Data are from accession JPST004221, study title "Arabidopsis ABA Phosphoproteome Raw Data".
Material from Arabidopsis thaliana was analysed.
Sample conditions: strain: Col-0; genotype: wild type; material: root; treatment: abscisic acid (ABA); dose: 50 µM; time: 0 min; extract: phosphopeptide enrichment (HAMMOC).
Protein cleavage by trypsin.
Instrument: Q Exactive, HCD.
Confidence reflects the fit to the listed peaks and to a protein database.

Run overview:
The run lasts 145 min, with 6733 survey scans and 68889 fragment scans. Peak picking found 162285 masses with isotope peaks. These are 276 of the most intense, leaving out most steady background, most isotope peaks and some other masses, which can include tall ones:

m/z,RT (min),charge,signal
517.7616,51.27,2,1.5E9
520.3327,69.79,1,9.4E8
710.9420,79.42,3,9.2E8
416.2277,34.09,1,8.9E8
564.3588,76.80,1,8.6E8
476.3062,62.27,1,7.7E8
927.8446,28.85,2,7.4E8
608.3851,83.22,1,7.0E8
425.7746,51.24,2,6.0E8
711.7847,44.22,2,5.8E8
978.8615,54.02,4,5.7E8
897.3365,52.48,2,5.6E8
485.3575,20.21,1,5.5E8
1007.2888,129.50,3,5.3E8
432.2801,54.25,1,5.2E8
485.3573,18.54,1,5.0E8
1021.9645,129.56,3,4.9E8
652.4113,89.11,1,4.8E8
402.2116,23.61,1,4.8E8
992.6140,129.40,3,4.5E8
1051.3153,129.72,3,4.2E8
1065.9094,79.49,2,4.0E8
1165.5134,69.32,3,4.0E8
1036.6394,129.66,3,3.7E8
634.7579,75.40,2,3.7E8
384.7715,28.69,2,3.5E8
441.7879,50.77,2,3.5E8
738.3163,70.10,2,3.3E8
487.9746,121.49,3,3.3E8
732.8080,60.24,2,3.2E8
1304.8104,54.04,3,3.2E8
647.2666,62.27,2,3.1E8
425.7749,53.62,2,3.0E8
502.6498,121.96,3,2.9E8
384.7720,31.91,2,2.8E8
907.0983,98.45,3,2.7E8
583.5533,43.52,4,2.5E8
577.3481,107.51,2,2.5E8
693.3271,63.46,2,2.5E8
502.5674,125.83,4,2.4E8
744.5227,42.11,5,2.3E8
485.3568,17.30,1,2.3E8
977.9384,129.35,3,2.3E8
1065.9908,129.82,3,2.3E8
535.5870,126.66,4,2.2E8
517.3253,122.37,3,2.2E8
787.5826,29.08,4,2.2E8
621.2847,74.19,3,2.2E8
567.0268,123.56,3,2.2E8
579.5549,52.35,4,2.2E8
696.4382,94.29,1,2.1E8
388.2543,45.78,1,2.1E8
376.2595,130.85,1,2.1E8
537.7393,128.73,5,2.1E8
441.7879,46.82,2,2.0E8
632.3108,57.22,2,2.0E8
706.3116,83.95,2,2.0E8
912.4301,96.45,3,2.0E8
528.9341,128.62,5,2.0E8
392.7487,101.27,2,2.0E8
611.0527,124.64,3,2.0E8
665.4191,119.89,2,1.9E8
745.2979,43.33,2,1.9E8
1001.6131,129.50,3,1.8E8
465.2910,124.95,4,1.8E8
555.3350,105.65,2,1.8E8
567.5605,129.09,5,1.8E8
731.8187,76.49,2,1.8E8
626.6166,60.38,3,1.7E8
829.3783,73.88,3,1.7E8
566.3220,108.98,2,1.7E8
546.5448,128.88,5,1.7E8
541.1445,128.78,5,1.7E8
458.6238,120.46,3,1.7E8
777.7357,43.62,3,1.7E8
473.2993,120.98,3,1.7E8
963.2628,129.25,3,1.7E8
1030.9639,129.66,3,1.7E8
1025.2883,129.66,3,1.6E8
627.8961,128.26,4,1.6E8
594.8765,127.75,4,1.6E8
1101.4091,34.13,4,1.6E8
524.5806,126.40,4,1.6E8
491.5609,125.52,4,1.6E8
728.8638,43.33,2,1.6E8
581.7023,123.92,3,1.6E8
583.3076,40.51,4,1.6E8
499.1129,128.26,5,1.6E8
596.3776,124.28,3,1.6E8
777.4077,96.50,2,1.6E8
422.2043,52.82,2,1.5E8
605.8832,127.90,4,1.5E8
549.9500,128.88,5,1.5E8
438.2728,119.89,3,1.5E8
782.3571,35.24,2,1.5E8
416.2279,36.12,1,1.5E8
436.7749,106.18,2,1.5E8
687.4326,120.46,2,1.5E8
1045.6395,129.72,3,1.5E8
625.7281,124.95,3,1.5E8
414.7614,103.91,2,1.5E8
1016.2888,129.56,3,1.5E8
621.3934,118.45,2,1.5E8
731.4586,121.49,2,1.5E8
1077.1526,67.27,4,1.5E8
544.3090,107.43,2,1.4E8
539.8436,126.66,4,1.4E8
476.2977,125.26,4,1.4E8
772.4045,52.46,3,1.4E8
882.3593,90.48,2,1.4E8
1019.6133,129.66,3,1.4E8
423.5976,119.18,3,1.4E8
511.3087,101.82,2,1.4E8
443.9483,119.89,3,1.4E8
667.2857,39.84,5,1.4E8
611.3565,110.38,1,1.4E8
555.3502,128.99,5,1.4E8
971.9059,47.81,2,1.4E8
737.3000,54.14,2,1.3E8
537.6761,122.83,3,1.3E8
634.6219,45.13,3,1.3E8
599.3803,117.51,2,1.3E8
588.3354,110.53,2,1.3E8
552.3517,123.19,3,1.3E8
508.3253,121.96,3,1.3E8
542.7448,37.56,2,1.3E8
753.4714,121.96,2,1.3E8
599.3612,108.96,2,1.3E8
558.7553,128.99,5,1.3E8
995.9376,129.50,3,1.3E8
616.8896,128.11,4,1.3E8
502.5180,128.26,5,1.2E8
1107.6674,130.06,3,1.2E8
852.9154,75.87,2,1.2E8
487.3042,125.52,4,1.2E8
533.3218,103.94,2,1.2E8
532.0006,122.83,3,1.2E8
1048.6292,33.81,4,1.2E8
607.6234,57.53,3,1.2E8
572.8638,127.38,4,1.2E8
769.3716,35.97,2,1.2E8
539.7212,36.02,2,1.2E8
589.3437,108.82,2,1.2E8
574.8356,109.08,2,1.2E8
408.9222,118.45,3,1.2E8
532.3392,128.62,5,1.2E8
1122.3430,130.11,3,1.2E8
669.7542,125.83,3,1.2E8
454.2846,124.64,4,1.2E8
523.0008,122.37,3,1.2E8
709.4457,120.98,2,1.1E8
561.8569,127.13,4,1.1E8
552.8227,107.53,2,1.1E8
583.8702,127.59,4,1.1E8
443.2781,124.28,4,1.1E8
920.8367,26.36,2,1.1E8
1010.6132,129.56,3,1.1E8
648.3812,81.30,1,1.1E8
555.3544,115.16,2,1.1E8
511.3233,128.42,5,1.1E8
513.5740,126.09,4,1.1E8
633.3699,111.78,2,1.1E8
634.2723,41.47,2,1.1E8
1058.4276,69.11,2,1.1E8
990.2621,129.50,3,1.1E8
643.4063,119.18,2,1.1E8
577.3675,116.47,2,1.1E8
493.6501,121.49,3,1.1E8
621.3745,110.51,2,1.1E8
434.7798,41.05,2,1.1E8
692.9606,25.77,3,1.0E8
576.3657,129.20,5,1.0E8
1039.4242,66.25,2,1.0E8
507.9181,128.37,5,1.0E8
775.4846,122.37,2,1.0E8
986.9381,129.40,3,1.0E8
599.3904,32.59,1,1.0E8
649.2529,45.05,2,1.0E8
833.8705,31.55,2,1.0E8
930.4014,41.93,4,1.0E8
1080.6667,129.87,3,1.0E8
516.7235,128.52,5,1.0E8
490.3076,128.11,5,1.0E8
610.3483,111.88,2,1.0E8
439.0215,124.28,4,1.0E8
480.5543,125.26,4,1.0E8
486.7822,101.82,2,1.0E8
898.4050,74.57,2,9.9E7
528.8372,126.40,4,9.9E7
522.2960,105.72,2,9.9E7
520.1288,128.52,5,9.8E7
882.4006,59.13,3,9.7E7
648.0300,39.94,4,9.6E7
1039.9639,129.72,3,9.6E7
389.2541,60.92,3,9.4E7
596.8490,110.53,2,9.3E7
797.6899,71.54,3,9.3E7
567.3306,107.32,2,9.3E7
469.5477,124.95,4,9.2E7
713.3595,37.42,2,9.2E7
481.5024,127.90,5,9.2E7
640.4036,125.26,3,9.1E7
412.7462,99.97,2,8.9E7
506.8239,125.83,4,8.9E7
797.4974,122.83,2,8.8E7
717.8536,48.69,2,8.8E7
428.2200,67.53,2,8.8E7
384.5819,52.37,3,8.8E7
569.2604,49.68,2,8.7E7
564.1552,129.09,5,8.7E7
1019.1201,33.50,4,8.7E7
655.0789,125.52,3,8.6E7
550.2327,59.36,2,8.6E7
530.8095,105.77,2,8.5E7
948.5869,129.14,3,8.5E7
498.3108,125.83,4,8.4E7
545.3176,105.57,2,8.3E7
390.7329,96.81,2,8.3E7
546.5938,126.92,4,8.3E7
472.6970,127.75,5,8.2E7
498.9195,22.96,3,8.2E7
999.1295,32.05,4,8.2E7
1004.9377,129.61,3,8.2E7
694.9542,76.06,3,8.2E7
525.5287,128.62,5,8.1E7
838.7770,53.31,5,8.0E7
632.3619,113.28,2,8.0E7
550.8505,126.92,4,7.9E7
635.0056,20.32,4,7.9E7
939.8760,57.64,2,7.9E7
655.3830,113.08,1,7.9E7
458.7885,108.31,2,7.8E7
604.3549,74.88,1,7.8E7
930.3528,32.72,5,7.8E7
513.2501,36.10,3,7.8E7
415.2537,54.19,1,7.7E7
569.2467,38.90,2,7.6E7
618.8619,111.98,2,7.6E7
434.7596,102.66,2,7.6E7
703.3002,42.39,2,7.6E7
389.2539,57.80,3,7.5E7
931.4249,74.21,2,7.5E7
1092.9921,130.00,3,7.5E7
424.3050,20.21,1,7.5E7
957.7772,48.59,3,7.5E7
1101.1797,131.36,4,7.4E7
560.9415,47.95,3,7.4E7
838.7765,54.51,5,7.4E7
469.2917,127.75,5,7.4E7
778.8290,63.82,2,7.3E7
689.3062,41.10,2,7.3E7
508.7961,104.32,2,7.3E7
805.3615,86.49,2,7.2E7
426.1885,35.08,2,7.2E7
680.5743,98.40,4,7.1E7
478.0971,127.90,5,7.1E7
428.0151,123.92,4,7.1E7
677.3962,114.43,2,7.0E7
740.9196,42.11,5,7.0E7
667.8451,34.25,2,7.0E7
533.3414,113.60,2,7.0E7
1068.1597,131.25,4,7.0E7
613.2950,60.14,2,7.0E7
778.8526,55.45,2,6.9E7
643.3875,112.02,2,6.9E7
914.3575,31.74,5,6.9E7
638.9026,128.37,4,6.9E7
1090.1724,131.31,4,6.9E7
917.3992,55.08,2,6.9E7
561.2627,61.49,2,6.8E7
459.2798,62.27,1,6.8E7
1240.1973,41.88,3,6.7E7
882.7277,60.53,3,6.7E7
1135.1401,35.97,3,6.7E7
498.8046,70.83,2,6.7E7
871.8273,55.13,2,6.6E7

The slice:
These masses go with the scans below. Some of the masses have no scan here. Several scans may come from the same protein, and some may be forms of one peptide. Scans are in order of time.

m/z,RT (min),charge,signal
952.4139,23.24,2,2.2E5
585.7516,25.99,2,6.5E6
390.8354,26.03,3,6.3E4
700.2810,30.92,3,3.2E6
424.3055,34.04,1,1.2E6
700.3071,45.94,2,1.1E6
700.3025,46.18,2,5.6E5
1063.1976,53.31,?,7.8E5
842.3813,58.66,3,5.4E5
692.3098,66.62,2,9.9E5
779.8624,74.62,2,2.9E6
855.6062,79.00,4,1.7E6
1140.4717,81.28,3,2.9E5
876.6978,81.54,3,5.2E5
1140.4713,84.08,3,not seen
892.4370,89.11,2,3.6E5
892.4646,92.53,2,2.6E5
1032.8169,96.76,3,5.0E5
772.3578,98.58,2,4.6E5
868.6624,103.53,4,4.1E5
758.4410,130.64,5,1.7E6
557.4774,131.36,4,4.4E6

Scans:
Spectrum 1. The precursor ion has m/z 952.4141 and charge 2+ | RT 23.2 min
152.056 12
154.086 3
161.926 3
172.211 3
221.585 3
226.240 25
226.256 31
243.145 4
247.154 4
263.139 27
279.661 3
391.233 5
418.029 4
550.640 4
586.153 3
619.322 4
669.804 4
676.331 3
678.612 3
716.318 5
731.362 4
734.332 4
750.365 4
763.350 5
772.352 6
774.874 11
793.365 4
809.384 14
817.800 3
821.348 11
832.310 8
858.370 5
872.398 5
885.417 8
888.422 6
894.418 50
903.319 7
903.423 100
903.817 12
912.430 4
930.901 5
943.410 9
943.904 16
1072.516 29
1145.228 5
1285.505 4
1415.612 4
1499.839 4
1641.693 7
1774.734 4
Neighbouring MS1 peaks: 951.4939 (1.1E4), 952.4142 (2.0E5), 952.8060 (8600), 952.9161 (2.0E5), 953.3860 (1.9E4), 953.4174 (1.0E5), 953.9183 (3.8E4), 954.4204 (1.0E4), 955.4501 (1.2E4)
Best hit: TSS(+79.97)SSSSKPNNQNNKPF 75%; alternatively TSSS(+79.97)SSSKPNNQNNKPF 10%
Protein: TOM1-like protein 3 (TOL3, Q9LPL6)
Labelled peaks (first sequence): 243.145 is int NK; 263.139 is y2; 391.233 is y3; 619.322 is y5; 731.362 is y13++; 734.332 is b8-H3PO4; 772.352 is b15-H3PO4++; 774.874 is y14++; 809.384 is y15-H3PO4++; 821.348 is b15++; 832.310 is b8; 858.370 is y15++; 903.423 is prec-H3PO4++; 943.410 is prec-H2O++; 943.904 is prec-NH3++; 1072.516 is y9; 1285.505 is b12; 1415.612 is b14-H3PO4; 1641.693 is b15

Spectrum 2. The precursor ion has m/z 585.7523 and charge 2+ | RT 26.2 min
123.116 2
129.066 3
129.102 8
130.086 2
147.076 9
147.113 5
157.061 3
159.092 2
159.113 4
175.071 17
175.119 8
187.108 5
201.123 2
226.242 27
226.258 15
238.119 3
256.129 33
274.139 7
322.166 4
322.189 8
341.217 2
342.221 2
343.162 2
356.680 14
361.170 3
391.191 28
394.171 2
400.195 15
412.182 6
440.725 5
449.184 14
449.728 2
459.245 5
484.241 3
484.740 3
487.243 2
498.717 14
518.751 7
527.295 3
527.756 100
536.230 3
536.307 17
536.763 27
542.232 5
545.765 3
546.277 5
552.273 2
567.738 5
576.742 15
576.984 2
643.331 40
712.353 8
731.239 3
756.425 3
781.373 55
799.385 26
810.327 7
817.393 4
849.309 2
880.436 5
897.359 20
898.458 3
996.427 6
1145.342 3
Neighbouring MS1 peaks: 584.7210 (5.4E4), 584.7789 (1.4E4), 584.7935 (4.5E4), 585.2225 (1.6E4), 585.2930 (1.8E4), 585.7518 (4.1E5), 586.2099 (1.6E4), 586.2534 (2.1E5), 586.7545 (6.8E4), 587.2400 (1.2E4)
Best hit: SSVSS(+79.97)PSHFR 99%
Protein: Uridine/cytidine kinase UKL1, chloroplastic (UKL2, Q9LK34)
Labelled peaks: 147.076 is a2; 157.061 is b2-H2O; 159.113 is int SV-CO; 175.071 is b2; 175.119 is y1; 187.108 is int SV; 256.129 is b3-H2O; 274.139 is b3; 322.166 is y5++; 322.189 is y2; 343.162 is b4-H2O; 356.680 is y6-H3PO4++; 361.170 is b4; 400.195 is y7-H3PO4++; 449.184 is y7++; 449.728 is y8-H3PO4++; 459.245 is y3; 498.717 is y8++; 536.763 is prec-H3PO4++; 542.232 is y9++; 546.277 is y4; 576.742 is prec-H2O++; 643.331 is y5; 712.353 is y6-H3PO4; 799.385 is y7-H3PO4; 810.327 is y6; 849.309 is b8; 897.359 is y7; 898.458 is y8-H3PO4; 996.427 is y8

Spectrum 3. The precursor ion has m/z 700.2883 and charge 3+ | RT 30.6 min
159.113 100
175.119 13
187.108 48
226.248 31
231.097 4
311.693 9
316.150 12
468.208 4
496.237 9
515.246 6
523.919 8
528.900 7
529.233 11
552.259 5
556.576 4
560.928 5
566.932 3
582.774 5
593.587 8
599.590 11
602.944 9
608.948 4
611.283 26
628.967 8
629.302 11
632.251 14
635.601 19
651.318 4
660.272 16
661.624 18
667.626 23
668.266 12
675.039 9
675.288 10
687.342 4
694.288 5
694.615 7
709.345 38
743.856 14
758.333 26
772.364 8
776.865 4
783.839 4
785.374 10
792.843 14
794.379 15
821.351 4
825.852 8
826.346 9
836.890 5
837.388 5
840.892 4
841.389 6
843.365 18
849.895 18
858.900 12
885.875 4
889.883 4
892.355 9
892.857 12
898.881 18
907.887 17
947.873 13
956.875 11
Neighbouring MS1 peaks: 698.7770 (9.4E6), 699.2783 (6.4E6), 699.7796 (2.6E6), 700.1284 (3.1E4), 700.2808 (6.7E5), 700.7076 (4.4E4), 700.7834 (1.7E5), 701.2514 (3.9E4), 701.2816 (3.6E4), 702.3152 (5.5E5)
Best hit: SVETS(+79.97)PVGYQS(+79.97)DKDRDR 90%
Protein: Zinc finger CCCH domain-containing protein 5 (At1g10320, Q9SY74)
Labelled peaks: 159.113 is a2; 175.119 is y1; 187.108 is b2; 231.097 is int ET; 316.150 is b3; 582.774 is y9-H3PO4++; 611.283 is y10-H3PO4++; 660.272 is y10++; 667.626 is prec-H3PO4+++; 694.288 is prec-H2O+++; 694.615 is prec-NH3+++; 709.345 is y12-H3PO4++; 758.333 is y12++; 792.843 is y13-H3PO4++; 843.365 is y14-H3PO4++; 892.355 is y14++; 892.857 is y14++ M+1; 907.887 is y15-H3PO4++; 947.873 is y15-H2O++; 956.875 is y15++

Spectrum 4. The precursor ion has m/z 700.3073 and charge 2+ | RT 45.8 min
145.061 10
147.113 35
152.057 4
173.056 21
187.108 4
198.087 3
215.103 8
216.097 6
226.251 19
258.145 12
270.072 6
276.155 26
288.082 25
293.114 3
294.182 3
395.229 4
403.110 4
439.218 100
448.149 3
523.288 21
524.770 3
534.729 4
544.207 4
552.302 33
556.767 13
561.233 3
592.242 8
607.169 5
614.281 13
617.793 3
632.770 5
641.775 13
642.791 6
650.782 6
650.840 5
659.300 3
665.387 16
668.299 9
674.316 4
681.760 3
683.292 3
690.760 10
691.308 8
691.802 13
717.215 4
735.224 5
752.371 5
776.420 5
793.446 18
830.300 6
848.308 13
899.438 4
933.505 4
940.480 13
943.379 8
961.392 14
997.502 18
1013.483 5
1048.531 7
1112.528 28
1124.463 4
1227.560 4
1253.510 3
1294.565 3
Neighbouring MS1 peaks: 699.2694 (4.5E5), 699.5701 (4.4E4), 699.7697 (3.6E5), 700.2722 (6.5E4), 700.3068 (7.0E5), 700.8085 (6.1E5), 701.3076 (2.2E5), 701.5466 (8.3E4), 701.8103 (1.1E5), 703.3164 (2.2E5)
Best hit: DGDN(+0.98)GM(+15.99)QLIYEK 99%
Protein: Uridine/cytidine kinase UKL1, chloroplastic (UKL2, Q9LK34)
Labelled peaks: 145.061 is a2; 147.113 is y1; 173.056 is b2; 258.145 is y2-H2O; 270.072 is b3-H2O; 276.155 is y2; 288.082 is b3; 293.114 is int YE; 403.110 is b4; 439.218 is y3; 448.149 is int N(+0.98)GM(+15.99)Q; 524.770 is y9-CH4SO++; 552.302 is y4; 556.767 is y9++; 607.169 is b6; 614.281 is y10++; 642.791 is y11++; 665.387 is y5; 717.215 is b7-H2O; 735.224 is b7; 776.420 is y6-NH3; 793.446 is y6; 830.300 is b8-H2O; 848.308 is b8; 933.505 is y8-CH4SO; 940.480 is y7; 943.379 is b9-H2O; 961.392 is b9; 997.502 is y8; 1048.531 is y9-CH4SO; 1112.528 is y9; 1124.463 is b10; 1227.560 is y10

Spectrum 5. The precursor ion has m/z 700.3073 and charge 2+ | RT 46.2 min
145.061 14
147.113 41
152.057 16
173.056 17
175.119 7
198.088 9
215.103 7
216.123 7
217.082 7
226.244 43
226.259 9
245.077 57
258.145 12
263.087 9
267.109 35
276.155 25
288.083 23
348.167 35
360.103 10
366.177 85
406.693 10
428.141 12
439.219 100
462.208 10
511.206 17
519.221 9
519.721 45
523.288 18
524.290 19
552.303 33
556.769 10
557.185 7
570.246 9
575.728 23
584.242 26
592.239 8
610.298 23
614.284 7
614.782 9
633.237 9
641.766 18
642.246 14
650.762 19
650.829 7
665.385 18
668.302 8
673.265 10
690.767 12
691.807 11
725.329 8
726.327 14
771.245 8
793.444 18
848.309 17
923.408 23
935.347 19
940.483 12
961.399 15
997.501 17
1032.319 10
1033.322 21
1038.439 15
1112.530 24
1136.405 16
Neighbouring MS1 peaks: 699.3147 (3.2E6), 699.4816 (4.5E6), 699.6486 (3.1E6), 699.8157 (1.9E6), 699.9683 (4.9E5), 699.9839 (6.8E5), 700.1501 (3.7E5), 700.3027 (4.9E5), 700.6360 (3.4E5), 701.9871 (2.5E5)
The same precursor as scan 4 and at about the same time. The peaks in common include that scan's y4, y5, y6, y7, y8, y9, y9++ and y10++.
Best hit: DGDN(+0.98)GM(+15.99)QLIYEK 99%
Protein: Uridine/cytidine kinase UKL1, chloroplastic (UKL2, Q9LK34)
Labelled peaks: 145.061 is a2; 147.113 is y1; 173.056 is b2; 258.145 is y2-H2O; 276.155 is y2; 288.083 is b3; 439.219 is y3; 552.303 is y4; 556.769 is y9++; 614.284 is y10++; 614.782 is y10++ M+1; 665.385 is y5; 668.302 is prec-CH4SO++; 793.444 is y6; 848.309 is b8; 940.483 is y7; 961.399 is b9; 997.501 is y8; 1112.530 is y9

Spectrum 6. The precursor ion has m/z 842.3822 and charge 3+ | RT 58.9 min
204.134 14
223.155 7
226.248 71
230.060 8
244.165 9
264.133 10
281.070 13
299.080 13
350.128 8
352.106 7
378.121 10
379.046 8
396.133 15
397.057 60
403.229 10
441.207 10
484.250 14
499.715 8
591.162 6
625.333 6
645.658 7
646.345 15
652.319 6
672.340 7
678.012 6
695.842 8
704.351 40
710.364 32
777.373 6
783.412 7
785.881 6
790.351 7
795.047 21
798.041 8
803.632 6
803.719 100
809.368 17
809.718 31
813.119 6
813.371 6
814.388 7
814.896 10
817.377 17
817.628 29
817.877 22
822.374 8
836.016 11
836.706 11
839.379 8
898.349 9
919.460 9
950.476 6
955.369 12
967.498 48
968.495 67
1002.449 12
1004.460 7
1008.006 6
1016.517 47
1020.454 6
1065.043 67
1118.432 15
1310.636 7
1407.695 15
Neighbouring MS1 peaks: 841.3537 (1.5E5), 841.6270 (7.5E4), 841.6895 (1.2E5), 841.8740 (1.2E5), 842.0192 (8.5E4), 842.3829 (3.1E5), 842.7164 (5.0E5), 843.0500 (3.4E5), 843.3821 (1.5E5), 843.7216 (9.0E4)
Best hit: no confident match

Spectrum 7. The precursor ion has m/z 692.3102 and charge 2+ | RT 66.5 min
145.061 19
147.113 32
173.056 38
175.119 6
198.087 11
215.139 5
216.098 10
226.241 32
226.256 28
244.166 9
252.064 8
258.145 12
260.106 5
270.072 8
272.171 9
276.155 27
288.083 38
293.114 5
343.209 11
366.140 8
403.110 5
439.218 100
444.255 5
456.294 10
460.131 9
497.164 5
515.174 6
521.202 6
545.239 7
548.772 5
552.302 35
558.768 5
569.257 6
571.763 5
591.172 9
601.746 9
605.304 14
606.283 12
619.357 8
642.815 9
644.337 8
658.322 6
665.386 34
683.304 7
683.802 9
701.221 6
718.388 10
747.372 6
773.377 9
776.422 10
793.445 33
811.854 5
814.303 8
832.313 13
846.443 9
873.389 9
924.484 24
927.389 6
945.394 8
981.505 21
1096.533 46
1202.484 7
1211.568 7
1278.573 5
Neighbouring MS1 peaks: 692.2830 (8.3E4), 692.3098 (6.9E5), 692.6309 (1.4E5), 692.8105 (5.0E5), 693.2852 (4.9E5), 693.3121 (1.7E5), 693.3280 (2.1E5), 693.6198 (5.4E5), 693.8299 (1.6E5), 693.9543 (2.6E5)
Compared with scan 4, this peptide measures about 15.99 Da lighter. The peaks in common include scan 4's b3, b4, y1, y2, y3, y4, y5 and y6. Shifted by that mass: scan 4's b6 to 591.172, b8 to 832.313, b9 to 945.394, y7 to 924.484, y8 to 981.505.
Best hit: DGDN(+0.98)GMQLIYEK 99%
Protein: Uridine/cytidine kinase UKL1, chloroplastic (UKL2, Q9LK34)
Labelled peaks: 145.061 is a2; 147.113 is y1; 173.056 is b2; 258.145 is y2-H2O; 260.106 is int MQ; 270.072 is b3-H2O; 276.155 is y2; 288.083 is b3; 293.114 is int YE; 403.110 is b4; 439.218 is y3; 460.131 is b5; 548.772 is y9++; 552.302 is y4; 591.172 is b6; 606.283 is y10++; 665.386 is y5; 683.304 is prec-H2O++; 683.802 is prec-H2O++ M+1; 701.221 is b7-H2O; 776.422 is y6-NH3; 793.445 is y6; 814.303 is b8-H2O; 832.313 is b8; 924.484 is y7; 927.389 is b9-H2O; 945.394 is b9; 981.505 is y8; 1096.533 is y9; 1211.568 is y10

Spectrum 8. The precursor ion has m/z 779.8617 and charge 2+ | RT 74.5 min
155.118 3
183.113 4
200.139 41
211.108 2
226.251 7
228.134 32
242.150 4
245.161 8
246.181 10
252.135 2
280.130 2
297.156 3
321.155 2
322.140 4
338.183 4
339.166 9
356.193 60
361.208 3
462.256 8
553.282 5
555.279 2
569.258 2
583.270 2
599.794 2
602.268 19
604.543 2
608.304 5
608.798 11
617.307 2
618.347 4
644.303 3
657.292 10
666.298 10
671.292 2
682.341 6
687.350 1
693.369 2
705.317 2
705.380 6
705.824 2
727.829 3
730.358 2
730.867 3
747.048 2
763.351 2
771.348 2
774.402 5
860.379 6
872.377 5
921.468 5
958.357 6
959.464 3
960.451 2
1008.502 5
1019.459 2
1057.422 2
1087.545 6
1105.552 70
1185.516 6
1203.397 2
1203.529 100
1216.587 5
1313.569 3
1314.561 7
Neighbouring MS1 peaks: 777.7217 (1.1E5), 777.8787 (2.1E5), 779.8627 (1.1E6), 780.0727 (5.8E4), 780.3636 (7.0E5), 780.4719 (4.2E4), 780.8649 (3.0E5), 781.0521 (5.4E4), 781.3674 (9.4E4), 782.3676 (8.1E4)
Best hit: NLQPSFS(+79.97)SGVTDVK 95%
Protein: Ubiquitin-like-specific protease ESD4 (ESD4, Q94F30)
Labelled peaks: 200.139 is a2; 211.108 is b2-NH3; 228.134 is b2; 242.150 is int LQ; 246.181 is y2; 338.183 is b3-H2O; 339.166 is b3-NH3; 356.193 is b3; 361.208 is y3; 462.256 is y4; 553.282 is y11-H3PO4++; 602.268 is y11++; 617.307 is y12-H3PO4++; 618.347 is y6; 657.292 is y12-H2O++; 666.298 is y12++; 687.350 is b6; 705.380 is y7; 730.867 is prec-H3PO4++; 771.348 is prec-NH3++; 774.402 is y8-H3PO4; 872.377 is y8; 921.468 is y9-H3PO4; 1008.502 is y10-H3PO4; 1105.552 is y11-H3PO4; 1185.516 is y11-H2O; 1203.529 is y11; 1313.569 is y12-H2O; 1314.561 is y12-NH3

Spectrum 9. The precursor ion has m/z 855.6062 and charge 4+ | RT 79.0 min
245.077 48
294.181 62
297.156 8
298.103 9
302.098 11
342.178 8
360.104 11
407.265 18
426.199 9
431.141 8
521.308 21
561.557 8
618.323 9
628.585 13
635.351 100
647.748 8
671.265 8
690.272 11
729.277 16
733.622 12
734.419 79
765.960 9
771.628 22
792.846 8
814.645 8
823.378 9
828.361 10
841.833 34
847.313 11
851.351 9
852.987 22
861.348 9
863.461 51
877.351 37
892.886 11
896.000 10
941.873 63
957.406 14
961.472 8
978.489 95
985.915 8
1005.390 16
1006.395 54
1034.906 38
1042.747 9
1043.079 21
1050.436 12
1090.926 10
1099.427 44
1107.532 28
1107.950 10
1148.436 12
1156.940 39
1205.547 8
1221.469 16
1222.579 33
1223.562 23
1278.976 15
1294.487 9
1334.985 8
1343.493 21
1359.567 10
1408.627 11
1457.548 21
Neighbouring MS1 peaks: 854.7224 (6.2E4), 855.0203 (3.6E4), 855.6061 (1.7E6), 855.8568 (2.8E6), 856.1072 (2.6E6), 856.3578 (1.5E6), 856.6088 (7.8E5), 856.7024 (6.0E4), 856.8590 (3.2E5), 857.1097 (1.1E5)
Best hit: YGGDAGDRS(+79.97)PTHYPQAEEGEDEDEVNNLFK 95%
Protein: Protein IWS1 homolog 1 (IWS1, F4ICK8)
Labelled peaks: 245.077 is int ED; 294.181 is y2; 297.156 is int PQA; 302.098 is int GED; 342.178 is int NNL; 360.104 is int DED; 407.265 is y3; 426.199 is int PQAE; 431.141 is int EGED; 521.308 is y4; 561.557 is b15+++; 618.323 is y5-NH3; 635.351 is y5; 647.748 is b12++; 671.265 is b18+++; 690.272 is b19+++; 729.277 is b13++; 734.419 is y6; 771.628 is b21+++; 792.846 is b15-H3PO4++; 814.645 is b22+++; 828.361 is b16-H3PO4++; 841.833 is b15++; 851.351 is prec-NH3++++; 852.987 is b23+++; 861.348 is b9-H3PO4; 863.461 is y7; 877.351 is b16++; 892.886 is b17-H3PO4++; 896.000 is b24+++; 941.873 is b17++; 957.406 is b18-H3PO4++; 978.489 is y8; 985.915 is b19-H3PO4++; 1006.395 is b18++; 1034.906 is b19++; 1042.747 is b28+++; 1043.079 is b28+++ M+1; 1050.436 is b20-H3PO4++; 1099.427 is b20++; 1107.532 is y9; 1107.950 is b21-H3PO4++; 1148.436 is b21-NH3++; 1156.940 is b21++; 1221.469 is b22++; 1278.976 is b23++; 1294.487 is b12; 1334.985 is b24-NH3++; 1343.493 is b24++; 1359.567 is b13-H3PO4; 1408.627 is y12; 1457.548 is b13

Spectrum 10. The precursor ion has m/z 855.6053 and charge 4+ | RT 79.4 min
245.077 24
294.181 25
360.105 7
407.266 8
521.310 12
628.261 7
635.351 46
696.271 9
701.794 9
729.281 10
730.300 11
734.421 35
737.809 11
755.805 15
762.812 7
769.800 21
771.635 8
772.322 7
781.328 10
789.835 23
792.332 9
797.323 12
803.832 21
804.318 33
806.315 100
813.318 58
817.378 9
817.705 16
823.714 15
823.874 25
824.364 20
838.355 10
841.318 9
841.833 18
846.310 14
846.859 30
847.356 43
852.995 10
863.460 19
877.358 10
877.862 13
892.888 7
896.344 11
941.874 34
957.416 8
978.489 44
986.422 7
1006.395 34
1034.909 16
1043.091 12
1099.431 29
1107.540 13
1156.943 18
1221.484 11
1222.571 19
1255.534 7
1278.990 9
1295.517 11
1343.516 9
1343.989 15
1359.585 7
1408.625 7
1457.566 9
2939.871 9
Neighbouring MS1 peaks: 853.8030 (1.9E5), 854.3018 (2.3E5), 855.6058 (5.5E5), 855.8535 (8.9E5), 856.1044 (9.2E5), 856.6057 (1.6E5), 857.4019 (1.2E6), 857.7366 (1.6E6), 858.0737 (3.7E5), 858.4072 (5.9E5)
Same precursor as scan 9 and at about the same time. Recurring here: that scan's y3, y4, y5, y6, y7, y8, y9 and y12.
Best hit: YGGDAGDRS(+79.97)PTHYPQAEEGEDEDEVNNLFK 85%; alternatively YGGDAGDRSPT(+79.97)HYPQAEEGEDEDEVNNLFK 15%
Protein: Protein IWS1 homolog 1 (IWS1, F4ICK8)
Labelled peaks (first sequence): 245.077 is int ED; 294.181 is y2; 360.105 is int DED; 407.266 is y3; 521.310 is y4; 628.261 is b17+++; 635.351 is y5; 729.281 is b13++; 734.421 is y6; 771.635 is b21+++; 792.332 is b8; 841.833 is b15++; 852.995 is b23+++; 863.460 is y7; 877.358 is b16++; 877.862 is b16++ M+1; 892.888 is b17-H3PO4++; 941.874 is b17++; 957.416 is b18-H3PO4++; 978.489 is y8; 1006.395 is b18++; 1034.909 is b19++; 1099.431 is b20++; 1107.540 is y9; 1156.943 is b21++; 1221.484 is b22++; 1222.571 is y10; 1278.990 is b23++; 1343.516 is b24++; 1359.585 is b13-H3PO4; 1408.625 is y12; 1457.566 is b13

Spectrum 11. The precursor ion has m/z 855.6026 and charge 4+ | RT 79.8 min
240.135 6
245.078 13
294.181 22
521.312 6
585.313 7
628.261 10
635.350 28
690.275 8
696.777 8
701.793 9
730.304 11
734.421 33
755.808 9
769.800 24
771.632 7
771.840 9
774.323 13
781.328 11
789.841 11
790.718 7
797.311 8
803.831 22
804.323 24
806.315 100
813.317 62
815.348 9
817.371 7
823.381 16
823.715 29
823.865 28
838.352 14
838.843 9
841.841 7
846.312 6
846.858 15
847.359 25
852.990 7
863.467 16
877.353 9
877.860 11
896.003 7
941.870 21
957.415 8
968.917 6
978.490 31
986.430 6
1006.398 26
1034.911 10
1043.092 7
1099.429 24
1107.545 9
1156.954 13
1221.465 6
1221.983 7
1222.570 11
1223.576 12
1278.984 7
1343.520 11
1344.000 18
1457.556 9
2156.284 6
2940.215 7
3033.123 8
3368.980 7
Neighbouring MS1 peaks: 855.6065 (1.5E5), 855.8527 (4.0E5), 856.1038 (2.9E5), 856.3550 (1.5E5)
Best hit: YGGDAGDRS(+79.97)PTHYPQAEEGEDEDEVNNLFK 50%; alternatively YGGDAGDRSPTHY(+79.97)PQAEEGEDEDEVNNLFK 25%; alternatively YGGDAGDRSPT(+79.97)HYPQAEEGEDEDEVNNLFK 5%; alternatively Y(+79.97)GGDAGDRSPTHYPQAEEGEDEDEVNNLFK 5%
Protein: Protein IWS1 homolog 1 (IWS1, F4ICK8)
Labelled peaks (first sequence): 294.181 is y2; 521.312 is y4; 628.261 is b17+++; 635.350 is y5; 690.275 is b19+++; 734.421 is y6; 771.632 is b21+++; 774.323 is b8-H2O; 841.841 is b15++; 852.990 is b23+++; 863.467 is y7; 877.353 is b16++; 877.860 is b16++ M+1; 896.003 is b24+++; 941.870 is b17++; 957.415 is b18-H3PO4++; 978.490 is y8; 1006.398 is b18++; 1034.911 is b19++; 1099.429 is b20++; 1107.545 is y9; 1156.954 is b21++; 1221.465 is b22++; 1222.570 is y10; 1223.576 is y10 M+1; 1278.984 is b23++; 1343.520 is b24++; 1457.556 is b13

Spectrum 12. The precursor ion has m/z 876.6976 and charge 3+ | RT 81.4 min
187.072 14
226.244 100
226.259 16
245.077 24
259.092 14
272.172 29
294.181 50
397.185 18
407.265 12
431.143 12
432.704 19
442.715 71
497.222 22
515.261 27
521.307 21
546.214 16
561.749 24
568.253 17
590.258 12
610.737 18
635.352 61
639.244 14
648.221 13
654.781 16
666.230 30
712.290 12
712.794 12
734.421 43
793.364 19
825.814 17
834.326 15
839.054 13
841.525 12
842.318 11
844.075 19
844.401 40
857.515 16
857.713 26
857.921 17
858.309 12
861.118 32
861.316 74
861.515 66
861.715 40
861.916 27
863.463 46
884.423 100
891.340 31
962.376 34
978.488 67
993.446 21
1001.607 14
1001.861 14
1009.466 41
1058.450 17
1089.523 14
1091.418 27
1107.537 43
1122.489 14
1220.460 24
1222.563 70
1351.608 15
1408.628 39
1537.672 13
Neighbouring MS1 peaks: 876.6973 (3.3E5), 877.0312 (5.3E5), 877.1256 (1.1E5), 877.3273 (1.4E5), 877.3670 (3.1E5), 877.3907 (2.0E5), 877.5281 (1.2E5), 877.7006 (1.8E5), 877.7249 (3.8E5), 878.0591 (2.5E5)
Against scan 10, the neutral mass is about 791.32 Da lighter. The peaks in common include that scan's y4, y5, y6, y7, y8, y9, y10 and y12. Shifted by that mass, divided by the ion's charge: that scan's b13 to 666.230 (b5 here), b17++ to 546.214 (b9++ here), b18++ to 610.737 (b10++ here), b19++ to 639.244 (b11++ here).
Best hit: S(+79.97)PTHYPQAEEGEDEDEVNNLFK 75%; alternatively SPT(+79.97)HYPQAEEGEDEDEVNNLFK 25%
Protein: Protein IWS1 homolog 1 (IWS1, F4ICK8)
Labelled peaks (first sequence): 187.072 is int EG; 245.077 is int ED; 259.092 is int EE; 294.181 is y2; 397.185 is b7-H3PO4++; 407.265 is y3; 431.143 is int EGED; 432.704 is b8-H3PO4++; 497.222 is b9-H3PO4++; 521.307 is y4; 546.214 is b9++; 561.749 is b10-H3PO4++; 568.253 is b5-H3PO4; 590.258 is b11-H3PO4++; 610.737 is b10++; 635.352 is y5; 639.244 is b11++; 648.221 is b5-H2O; 654.781 is b12-H3PO4++; 666.230 is b5; 712.290 is b13-H3PO4++; 712.794 is b13-H3PO4++ M+1; 734.421 is y6; 793.364 is b7-H3PO4; 834.326 is b15-H3PO4++; 863.463 is y7; 891.340 is b7; 962.376 is b8; 978.488 is y8; 993.446 is b9-H3PO4; 1089.523 is y9-H2O; 1091.418 is b9; 1107.537 is y9; 1122.489 is b10-H3PO4; 1220.460 is b10; 1222.563 is y10; 1351.608 is y11; 1408.628 is y12; 1537.672 is y13

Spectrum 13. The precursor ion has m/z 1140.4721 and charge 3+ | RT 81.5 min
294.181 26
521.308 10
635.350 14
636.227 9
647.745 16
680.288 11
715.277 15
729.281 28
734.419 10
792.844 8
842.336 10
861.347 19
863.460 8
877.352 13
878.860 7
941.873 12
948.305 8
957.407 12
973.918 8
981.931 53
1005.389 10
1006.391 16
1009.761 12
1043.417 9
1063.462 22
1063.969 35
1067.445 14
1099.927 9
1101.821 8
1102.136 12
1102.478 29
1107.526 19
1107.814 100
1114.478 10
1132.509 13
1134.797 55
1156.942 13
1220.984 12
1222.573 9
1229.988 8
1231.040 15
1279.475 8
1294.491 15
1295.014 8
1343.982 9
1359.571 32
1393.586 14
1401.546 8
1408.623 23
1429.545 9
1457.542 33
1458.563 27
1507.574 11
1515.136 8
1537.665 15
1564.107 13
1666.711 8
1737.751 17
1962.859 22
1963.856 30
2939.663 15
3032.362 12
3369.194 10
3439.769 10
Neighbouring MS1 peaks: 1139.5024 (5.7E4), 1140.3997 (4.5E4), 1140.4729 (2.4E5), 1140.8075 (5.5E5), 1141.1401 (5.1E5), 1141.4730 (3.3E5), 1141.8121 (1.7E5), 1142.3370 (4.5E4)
Same neutral mass as scan 9, at another charge, but 2 min later. Recurring here: scan 9's b21++, y2, y4, y5, y6, y7, y9 and y12.
Best hit: YGGDAGDRS(+79.97)PTHYPQAEEGEDEDEVNNLFK 99%
Protein: Protein IWS1 homolog 1 (IWS1, F4ICK8)
Labelled peaks: 294.181 is y2; 521.308 is y4; 635.350 is y5; 636.227 is b7; 647.745 is b12++; 680.288 is b13-H3PO4++; 729.281 is b13++; 734.419 is y6; 792.844 is b15-H3PO4++; 861.347 is b9-H3PO4; 863.460 is y7; 877.352 is b16++; 941.873 is b17++; 957.407 is b18-H3PO4++; 981.931 is y17++; 1006.391 is b18++; 1063.462 is y18++; 1063.969 is y18++ M+1; 1107.526 is y9; 1107.814 is prec-H3PO4+++; 1134.797 is prec-NH3+++; 1156.942 is b21++; 1222.573 is y10; 1229.988 is b23-H3PO4++; 1231.040 is y21++; 1294.491 is b12; 1359.571 is b13-H3PO4; 1408.623 is y12; 1429.545 is a13; 1457.542 is b13; 1537.665 is y13; 1666.711 is y14; 1737.751 is y15; 1962.859 is y17; 1963.856 is y17 M+1

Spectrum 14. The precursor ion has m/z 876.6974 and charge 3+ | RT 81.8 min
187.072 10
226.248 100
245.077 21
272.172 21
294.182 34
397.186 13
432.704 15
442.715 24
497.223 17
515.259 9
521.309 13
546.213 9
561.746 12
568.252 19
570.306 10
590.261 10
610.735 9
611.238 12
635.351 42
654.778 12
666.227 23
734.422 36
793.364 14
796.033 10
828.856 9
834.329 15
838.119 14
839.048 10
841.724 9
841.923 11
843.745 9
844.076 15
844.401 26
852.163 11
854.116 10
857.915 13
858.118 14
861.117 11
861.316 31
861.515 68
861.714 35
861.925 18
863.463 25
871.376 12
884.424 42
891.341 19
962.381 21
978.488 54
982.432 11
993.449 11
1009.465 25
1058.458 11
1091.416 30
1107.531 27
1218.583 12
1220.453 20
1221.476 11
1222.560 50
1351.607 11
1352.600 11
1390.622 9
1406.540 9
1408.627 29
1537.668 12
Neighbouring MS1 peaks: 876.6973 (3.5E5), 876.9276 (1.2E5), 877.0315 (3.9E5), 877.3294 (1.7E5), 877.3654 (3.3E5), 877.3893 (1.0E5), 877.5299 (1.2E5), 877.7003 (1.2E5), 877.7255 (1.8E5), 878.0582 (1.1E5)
Against scan 10, this peptide measures about 791.32 Da lighter. Shared peaks include that scan's y4, y5, y6, y7, y8, y9, y10 and y12. Moved by the same mass, divided by the ion's charge: scan 10's b17++ to 546.213 (b9++ here), b18++ to 610.735 (b10++ here).
Best hit: S(+79.97)PTHYPQAEEGEDEDEVNNLFK 70%; alternatively SPT(+79.97)HYPQAEEGEDEDEVNNLFK 25%
Protein: Protein IWS1 homolog 1 (IWS1, F4ICK8)
Labelled peaks (first sequence): 187.072 is int EG; 245.077 is int ED; 294.182 is y2; 397.186 is b7-H3PO4++; 432.704 is b8-H3PO4++; 497.223 is b9-H3PO4++; 521.309 is y4; 546.213 is b9++; 561.746 is b10-H3PO4++; 568.252 is b5-H3PO4; 590.261 is b11-H3PO4++; 610.735 is b10++; 611.238 is b10++ M+1; 635.351 is y5; 654.778 is b12-H3PO4++; 666.227 is b5; 734.422 is y6; 793.364 is b7-H3PO4; 834.329 is b15-H3PO4++; 863.463 is y7; 891.341 is b7; 962.381 is b8; 978.488 is y8; 993.449 is b9-H3PO4; 1091.416 is b9; 1107.531 is y9; 1220.453 is b10; 1222.560 is y10; 1351.607 is y11; 1352.600 is y11 M+1; 1390.622 is y12-H2O; 1406.540 is b12; 1408.627 is y12; 1537.668 is y13

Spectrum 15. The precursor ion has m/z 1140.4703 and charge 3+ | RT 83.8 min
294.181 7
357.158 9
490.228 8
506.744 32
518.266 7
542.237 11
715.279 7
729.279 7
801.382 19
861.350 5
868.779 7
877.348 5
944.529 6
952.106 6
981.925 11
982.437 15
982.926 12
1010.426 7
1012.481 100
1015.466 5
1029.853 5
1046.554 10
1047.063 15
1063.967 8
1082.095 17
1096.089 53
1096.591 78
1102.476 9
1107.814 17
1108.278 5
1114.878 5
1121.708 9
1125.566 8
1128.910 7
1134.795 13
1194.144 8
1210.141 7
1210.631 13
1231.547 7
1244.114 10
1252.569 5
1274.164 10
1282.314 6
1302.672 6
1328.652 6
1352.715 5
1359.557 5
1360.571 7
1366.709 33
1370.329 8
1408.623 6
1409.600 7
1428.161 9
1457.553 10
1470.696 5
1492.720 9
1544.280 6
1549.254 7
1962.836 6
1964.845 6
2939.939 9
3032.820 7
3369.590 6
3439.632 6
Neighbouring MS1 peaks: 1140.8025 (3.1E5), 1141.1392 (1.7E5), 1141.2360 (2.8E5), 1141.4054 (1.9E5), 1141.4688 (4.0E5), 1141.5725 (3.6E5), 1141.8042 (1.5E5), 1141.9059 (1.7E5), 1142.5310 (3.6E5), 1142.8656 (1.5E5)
Same neutral mass as scan 10, in a different charge state, but 4 min later. Recurring here: scan 10's b13, b13++, b16++, y2 and y12.
Best hit: YGGDAGDRS(+79.97)PTHYPQAEEGEDEDEVNNLFK 50%; alternatively YGGDAGDRSPT(+79.97)HYPQAEEGEDEDEVNNLFK 5%
Protein: Protein IWS1 homolog 1 (IWS1, F4ICK8), if the peptide is right
Labelled peaks (first sequence): 294.181 is y2; 729.279 is b13++; 861.350 is b9-H3PO4; 877.348 is b16++; 981.925 is y17++; 1107.814 is prec-H3PO4+++; 1134.795 is prec-NH3+++; 1359.557 is b13-H3PO4; 1360.571 is b13-H3PO4 M+1; 1408.623 is y12; 1457.553 is b13; 1962.836 is y17

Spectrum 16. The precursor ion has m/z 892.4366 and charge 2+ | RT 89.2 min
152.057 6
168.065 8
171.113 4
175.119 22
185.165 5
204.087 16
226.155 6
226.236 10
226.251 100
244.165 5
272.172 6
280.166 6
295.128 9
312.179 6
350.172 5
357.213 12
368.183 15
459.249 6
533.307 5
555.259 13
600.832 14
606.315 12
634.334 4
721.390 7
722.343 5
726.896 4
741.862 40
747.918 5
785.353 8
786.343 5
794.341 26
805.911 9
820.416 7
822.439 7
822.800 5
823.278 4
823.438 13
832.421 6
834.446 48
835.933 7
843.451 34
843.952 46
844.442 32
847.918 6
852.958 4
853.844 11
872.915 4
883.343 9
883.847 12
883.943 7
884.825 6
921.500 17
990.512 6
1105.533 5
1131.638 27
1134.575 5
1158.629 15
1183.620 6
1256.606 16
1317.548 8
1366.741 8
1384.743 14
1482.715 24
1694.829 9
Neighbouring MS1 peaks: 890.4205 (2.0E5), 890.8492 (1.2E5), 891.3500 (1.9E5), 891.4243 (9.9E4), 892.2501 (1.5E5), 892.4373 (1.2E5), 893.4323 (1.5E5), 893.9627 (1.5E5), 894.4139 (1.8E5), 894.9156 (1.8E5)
Best hit: (+42.01)-MKPSS(+79.97)PISLTSSSIAR 95%
Protein: Protein trichome birefringence-like 33 (TBL33, F4IH21)
Labelled peaks: 175.119 is y1; 533.307 is y5; 555.259 is b5-H3PO4; 600.832 is y12-H3PO4++; 721.390 is y7; 741.862 is y14++; 805.911 is y15++; 843.451 is prec-H3PO4++; 843.952 is prec-H3PO4++ M+1; 921.500 is y9; 1131.638 is y11; 1384.743 is y14-H3PO4; 1482.715 is y14

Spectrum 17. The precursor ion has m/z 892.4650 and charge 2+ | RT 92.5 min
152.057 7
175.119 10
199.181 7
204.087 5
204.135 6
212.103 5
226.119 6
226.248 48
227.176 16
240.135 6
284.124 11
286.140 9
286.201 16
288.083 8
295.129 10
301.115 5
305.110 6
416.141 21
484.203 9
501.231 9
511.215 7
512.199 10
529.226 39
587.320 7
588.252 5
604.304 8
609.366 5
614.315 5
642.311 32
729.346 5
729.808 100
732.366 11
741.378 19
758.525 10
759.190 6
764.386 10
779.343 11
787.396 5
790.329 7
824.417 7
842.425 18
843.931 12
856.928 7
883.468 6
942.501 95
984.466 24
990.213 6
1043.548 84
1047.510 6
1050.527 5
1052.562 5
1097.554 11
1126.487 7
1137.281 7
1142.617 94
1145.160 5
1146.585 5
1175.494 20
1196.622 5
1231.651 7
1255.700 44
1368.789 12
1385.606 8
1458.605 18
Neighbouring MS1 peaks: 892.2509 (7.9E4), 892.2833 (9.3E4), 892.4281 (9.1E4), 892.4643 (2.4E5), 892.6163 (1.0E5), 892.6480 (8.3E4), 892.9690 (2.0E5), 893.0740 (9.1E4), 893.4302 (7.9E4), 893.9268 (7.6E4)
Best hit: DGDQLIVTPLGAGSEVGR 99%
Protein: Cleavage and polyadenylation specificity factor subunit 3-I (CPSF73-I, Q9C952)
Labelled peaks: 175.119 is y1; 199.181 is int LI-CO; 227.176 is int LI; 286.140 is int EVG; 288.083 is b3; 301.115 is int GDQ; 416.141 is b4; 501.231 is a5; 511.215 is b5-H2O; 512.199 is b5-NH3; 529.226 is b5; 604.304 is y6; 614.315 is a6; 642.311 is b6; 732.366 is y8; 741.378 is b7; 824.417 is b8-H2O; 842.425 is b8; 942.501 is y10; 1043.548 is y11; 1052.562 is b10; 1142.617 is y12; 1255.700 is y13; 1368.789 is y14

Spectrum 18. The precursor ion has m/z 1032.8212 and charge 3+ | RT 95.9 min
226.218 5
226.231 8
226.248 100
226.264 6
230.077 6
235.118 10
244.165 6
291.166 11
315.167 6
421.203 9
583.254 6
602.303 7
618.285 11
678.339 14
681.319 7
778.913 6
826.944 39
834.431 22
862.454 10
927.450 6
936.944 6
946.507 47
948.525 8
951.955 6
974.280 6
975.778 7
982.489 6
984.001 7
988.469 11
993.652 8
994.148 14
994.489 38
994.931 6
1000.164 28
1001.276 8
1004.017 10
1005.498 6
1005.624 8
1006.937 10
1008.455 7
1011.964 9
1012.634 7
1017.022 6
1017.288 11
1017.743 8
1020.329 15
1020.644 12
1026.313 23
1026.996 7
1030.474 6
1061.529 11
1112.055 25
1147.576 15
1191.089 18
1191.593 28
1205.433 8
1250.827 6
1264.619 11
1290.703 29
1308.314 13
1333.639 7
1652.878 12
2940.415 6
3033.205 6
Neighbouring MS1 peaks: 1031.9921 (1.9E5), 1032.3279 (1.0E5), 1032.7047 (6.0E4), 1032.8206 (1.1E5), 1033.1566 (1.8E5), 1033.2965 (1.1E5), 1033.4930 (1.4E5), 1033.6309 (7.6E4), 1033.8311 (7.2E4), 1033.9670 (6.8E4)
Best hit: LSNS(+79.97)SFSATDDPAAPHQPFVIGVTGGTASGK 50%; alternatively LSNSS(+79.97)FSATDDPAAPHQPFVIGVTGGTASGK 35%; alternatively LS(+79.97)NSSFSATDDPAAPHQPFVIGVTGGTASGK 5%
Protein: Uridine/cytidine kinase UKL1, chloroplastic (UKL2, Q9LK34)
Labelled peaks (first sequence): 291.166 is y3; 315.167 is b3; 602.303 is int PAAPHQ; 618.285 is b6-H3PO4; 678.339 is y8; 826.944 is y17++; 834.431 is y10; 862.454 is y18++; 946.507 is y20++; 1000.164 is prec-H3PO4+++; 1004.017 is y21++; 1061.529 is y22++; 1112.055 is y23++; 1147.576 is y24++; 1191.089 is y25++; 1191.593 is y25++ M+1; 1205.433 is b11; 1264.619 is y26++; 1290.703 is y14; 1652.878 is y17

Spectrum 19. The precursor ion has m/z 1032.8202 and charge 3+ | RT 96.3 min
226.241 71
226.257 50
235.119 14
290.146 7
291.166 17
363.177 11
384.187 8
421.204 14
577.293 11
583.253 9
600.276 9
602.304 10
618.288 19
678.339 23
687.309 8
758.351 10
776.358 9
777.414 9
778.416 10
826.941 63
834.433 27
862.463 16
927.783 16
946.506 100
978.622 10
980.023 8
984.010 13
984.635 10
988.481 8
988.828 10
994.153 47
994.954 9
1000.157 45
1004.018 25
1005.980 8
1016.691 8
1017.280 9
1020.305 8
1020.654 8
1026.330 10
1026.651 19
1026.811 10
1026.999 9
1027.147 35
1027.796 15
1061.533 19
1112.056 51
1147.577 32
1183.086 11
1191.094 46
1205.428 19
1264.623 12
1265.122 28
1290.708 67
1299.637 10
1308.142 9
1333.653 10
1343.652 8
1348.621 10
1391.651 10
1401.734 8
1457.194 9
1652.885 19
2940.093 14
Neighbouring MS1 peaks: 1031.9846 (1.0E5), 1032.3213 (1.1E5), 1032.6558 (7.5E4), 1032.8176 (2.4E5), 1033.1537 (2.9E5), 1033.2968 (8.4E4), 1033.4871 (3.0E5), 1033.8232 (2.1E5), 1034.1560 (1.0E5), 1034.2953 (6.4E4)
Best hit: LSNS(+79.97)SFSATDDPAAPHQPFVIGVTGGTASGK 45%; alternatively LS(+79.97)NSSFSATDDPAAPHQPFVIGVTGGTASGK 45%; alternatively LSNSS(+79.97)FSATDDPAAPHQPFVIGVTGGTASGK 5%
Protein: Uridine/cytidine kinase UKL1, chloroplastic (UKL2, Q9LK34)
Labelled peaks (first sequence): 235.119 is int PH; 291.166 is y3; 363.177 is int PHQ; 384.187 is b4-H3PO4; 577.293 is y7; 602.304 is int PAAPHQ; 618.288 is b6-H3PO4; 678.339 is y8; 776.358 is b8-H3PO4; 777.414 is y9; 778.416 is y16++; 826.941 is y17++; 834.433 is y10; 862.463 is y18++; 946.506 is y20++; 1000.157 is prec-H3PO4+++; 1004.018 is y21++; 1026.811 is prec-H2O+++; 1027.147 is prec-NH3+++; 1061.533 is y22++; 1112.056 is y23++; 1147.577 is y24++; 1191.094 is y25++; 1205.428 is b11; 1264.623 is y26++; 1265.122 is y26++ M+1; 1290.708 is y14; 1299.637 is y27-NH3++; 1308.142 is y27++; 1391.651 is y28++; 1401.734 is y15-NH3; 1652.885 is y17

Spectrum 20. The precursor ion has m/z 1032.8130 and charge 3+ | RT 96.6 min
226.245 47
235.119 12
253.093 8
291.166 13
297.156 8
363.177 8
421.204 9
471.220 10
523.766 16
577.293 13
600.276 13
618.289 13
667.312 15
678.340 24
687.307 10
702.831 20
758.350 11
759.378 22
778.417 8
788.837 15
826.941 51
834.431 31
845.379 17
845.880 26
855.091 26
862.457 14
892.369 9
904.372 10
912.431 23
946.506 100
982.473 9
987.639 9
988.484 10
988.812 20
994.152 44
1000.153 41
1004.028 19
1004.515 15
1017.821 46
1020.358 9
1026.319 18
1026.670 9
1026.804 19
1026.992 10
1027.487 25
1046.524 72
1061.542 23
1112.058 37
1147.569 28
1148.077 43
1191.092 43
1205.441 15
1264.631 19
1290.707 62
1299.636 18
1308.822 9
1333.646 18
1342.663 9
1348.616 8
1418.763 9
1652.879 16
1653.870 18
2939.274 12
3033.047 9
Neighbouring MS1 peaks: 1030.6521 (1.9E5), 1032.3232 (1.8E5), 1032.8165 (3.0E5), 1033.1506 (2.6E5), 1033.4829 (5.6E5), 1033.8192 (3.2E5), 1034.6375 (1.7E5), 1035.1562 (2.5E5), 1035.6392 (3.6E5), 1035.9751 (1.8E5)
Best hit: LSNS(+79.97)SFSATDDPAAPHQPFVIGVTGGTASGK 45%; alternatively LS(+79.97)NSSFSATDDPAAPHQPFVIGVTGGTASGK 30%; alternatively LSNSS(+79.97)FSATDDPAAPHQPFVIGVTGGTASGK 20%
Protein: Uridine/cytidine kinase UKL1, chloroplastic (UKL2, Q9LK34)
Labelled peaks (first sequence): 235.119 is int PH; 291.166 is y3; 297.156 is b3-H2O; 363.177 is int PHQ; 471.220 is b5-H3PO4; 577.293 is y7; 618.289 is b6-H3PO4; 678.340 is y8; 778.417 is y16++; 826.941 is y17++; 834.431 is y10; 862.457 is y18++; 946.506 is y20++; 1000.153 is prec-H3PO4+++; 1004.028 is y21++; 1026.804 is prec-H2O+++; 1061.542 is y22++; 1112.058 is y23++; 1147.569 is y24++; 1148.077 is y24++ M+1; 1191.092 is y25++; 1205.441 is b11; 1264.631 is y26++; 1290.707 is y14; 1299.636 is y27-NH3++; 1342.663 is y28-H3PO4++; 1418.763 is y15; 1652.879 is y17; 1653.870 is y17 M+1

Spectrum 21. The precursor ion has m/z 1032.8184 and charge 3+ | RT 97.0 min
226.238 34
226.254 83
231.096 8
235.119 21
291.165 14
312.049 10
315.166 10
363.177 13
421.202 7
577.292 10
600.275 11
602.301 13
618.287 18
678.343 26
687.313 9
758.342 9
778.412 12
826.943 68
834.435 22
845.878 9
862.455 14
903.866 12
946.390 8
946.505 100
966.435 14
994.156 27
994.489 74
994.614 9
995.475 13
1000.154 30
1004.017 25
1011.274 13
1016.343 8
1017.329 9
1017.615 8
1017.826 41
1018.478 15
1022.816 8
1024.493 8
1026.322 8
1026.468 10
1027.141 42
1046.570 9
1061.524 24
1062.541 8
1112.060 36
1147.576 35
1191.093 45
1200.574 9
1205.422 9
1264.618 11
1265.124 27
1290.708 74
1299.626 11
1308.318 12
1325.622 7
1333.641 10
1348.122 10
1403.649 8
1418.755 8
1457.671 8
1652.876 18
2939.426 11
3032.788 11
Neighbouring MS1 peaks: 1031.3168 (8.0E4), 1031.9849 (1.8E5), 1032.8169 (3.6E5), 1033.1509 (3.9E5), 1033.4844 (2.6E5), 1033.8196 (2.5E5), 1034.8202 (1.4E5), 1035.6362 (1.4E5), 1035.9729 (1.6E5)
Best hit: LSNSS(+79.97)FSATDDPAAPHQPFVIGVTGGTASGK 55%; alternatively LSNS(+79.97)SFSATDDPAAPHQPFVIGVTGGTASGK 35%
Protein: Uridine/cytidine kinase UKL1, chloroplastic (UKL2, Q9LK34)
Labelled peaks (first sequence): 235.119 is int PH; 291.165 is y3; 315.166 is b3; 363.177 is int PHQ; 577.292 is y7; 602.301 is int PAAPHQ; 618.287 is b6-H3PO4; 678.343 is y8; 778.412 is y16++; 826.943 is y17++; 834.435 is y10; 862.455 is y18++; 903.866 is b17++; 946.505 is y20++; 1000.154 is prec-H3PO4+++; 1004.017 is y21++; 1026.468 is b20-H3PO4++; 1027.141 is prec-NH3+++; 1046.570 is y12; 1061.524 is y22++; 1112.060 is y23++; 1147.576 is y24++; 1191.093 is y25++; 1205.422 is b11; 1264.618 is y26++; 1265.124 is y26++ M+1; 1290.708 is y14; 1348.122 is y27++; 1403.649 is b28++; 1418.755 is y15; 1652.876 is y17

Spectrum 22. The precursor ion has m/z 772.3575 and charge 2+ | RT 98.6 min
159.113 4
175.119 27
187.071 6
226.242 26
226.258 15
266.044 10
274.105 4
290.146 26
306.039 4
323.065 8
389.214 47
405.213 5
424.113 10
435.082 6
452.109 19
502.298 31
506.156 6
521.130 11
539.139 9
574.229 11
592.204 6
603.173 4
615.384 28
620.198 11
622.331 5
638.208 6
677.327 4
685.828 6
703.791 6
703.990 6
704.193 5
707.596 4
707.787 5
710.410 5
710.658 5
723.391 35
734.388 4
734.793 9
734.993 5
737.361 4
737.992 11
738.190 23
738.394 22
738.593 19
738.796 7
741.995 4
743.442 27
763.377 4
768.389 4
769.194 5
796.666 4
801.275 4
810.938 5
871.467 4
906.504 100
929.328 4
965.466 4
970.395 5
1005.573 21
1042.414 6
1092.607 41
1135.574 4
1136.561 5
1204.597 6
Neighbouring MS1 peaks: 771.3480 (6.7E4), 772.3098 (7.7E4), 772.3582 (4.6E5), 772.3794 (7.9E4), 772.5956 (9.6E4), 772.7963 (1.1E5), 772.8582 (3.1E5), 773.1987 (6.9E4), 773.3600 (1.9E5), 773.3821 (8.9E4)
Best hit: NC(+47.98)GESVYQLIVDR 90%
Protein: TOM1-like protein 3 (TOL3, Q9LPL6)
Labelled peaks: 175.119 is y1; 187.071 is int GE; 266.044 is b2; 274.105 is int GES; 290.146 is y2; 306.039 is b3-NH3; 323.065 is b3; 389.214 is y3; 405.213 is int YQL; 424.113 is a4; 435.082 is b4-NH3; 452.109 is b4; 502.298 is y4; 521.130 is b5-H2O; 539.139 is b5; 615.384 is y5; 620.198 is b6-H2O; 638.208 is b6; 743.442 is y6; 801.275 is b7; 906.504 is y7; 929.328 is b8; 1005.573 is y8; 1042.414 is b9; 1092.607 is y9

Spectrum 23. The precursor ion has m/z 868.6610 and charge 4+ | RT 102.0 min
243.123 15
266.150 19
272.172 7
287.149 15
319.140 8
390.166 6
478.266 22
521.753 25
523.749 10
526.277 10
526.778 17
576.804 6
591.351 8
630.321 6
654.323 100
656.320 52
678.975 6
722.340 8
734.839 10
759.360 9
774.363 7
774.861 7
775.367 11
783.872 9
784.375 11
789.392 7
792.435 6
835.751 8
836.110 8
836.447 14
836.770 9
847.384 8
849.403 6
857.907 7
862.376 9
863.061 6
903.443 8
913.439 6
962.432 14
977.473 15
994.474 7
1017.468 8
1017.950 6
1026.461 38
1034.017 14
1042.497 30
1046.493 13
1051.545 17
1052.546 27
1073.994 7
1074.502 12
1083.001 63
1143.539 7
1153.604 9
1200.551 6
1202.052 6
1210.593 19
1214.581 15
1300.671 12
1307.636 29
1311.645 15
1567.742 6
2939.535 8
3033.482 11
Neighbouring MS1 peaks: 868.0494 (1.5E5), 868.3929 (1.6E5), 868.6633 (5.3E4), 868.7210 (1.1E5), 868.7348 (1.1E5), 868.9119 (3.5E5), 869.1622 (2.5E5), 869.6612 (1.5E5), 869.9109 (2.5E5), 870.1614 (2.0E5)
Best hit: S(+79.97)PEHALFTKPVYDQTEQLPPAPWETQEPR 85%
Protein: TOM1-like protein 3 (TOL3, Q9LPL6)
Labelled peaks: 266.150 is int PPA; 272.172 is y2; 521.753 is y8++; 630.321 is y5; 654.323 is y11++; 722.340 is b18+++; 759.360 is y6; 847.384 is b14++; 913.439 is b16-H3PO4++; 962.432 is b16++; 977.473 is b17-H3PO4++; 1017.950 is b17-NH3++; 1026.461 is b17++; 1034.017 is b18-H3PO4++; 1042.497 is y8; 1073.994 is b18-H2O++; 1074.502 is b18-H2O++ M+1; 1083.001 is b18++; 1210.593 is y10; 1307.636 is y11

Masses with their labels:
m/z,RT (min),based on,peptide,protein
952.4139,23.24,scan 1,TSS(+79.97)SSSSKPNNQNNKPF (site uncertain),TOL3
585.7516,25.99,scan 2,SSVSS(+79.97)PSHFR,UKL2
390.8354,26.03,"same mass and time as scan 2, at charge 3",SSVSS(+79.97)PSHFR,UKL2
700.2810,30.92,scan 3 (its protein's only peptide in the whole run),SVETS(+79.97)PVGYQS(+79.97)DKDRDR,At1g10320 (rests on one peptide)
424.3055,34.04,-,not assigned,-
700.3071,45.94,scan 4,DGDN(+0.98)GM(+15.99)QLIYEK,UKL2
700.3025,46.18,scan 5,DGDN(+0.98)GM(+15.99)QLIYEK,UKL2
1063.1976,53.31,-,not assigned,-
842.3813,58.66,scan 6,not assigned,-
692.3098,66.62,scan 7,DGDN(+0.98)GMQLIYEK,UKL2
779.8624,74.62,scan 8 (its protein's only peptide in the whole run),NLQPSFS(+79.97)SGVTDVK,ESD4 (rests on one peptide)
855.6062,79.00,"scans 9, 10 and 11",YGGDAGDRS(+79.97)PTHYPQAEEGEDEDEVNNLFK,IWS1
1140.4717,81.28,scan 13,YGGDAGDRS(+79.97)PTHYPQAEEGEDEDEVNNLFK,IWS1
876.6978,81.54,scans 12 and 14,S(+79.97)PTHYPQAEEGEDEDEVNNLFK (site uncertain),IWS1
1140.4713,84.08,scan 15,YGGDAGDRS(+79.97)PTHYPQAEEGEDEDEVNNLFK (uncertain),"IWS1, if the peptide is right"
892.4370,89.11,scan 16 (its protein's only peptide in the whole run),(+42.01)-MKPSS(+79.97)PISLTSSSIAR,TBL33 (rests on one peptide)
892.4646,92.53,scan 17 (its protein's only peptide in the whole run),DGDQLIVTPLGAGSEVGR,CPSF73-I (rests on one peptide)
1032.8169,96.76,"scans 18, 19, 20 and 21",LSNSS(+79.97)FSATDDPAAPHQPFVIGVTGGTASGK (site uncertain),UKL2
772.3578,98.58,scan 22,NC(+47.98)GESVYQLIVDR,TOL3
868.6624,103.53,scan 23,S(+79.97)PEHALFTKPVYDQTEQLPPAPWETQEPR,TOL3
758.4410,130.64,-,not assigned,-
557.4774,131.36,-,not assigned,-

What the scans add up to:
- Scans 1, 22 and 23: 3 peptides of TOM1-like protein 3 (TOL3, Q9LPL6). These scans cover residues 71-83, 383-411 and 490-506 of its 506 residues.
- Scans 2, 4, 5, 7, 18, 19, 20 and 21: 3 peptides of Uridine/cytidine kinase UKL1, chloroplastic (UKL2, Q9LK34). These scans cover residues 35-75 and 377-388 of its 483 residues.
- Scans 9, 10, 11, 12, 13 and 14: 2 peptides of Protein IWS1 homolog 1 (IWS1, F4ICK8). These scans cover residues 185-214 of its 502 residues. Scan 15 may belong here too.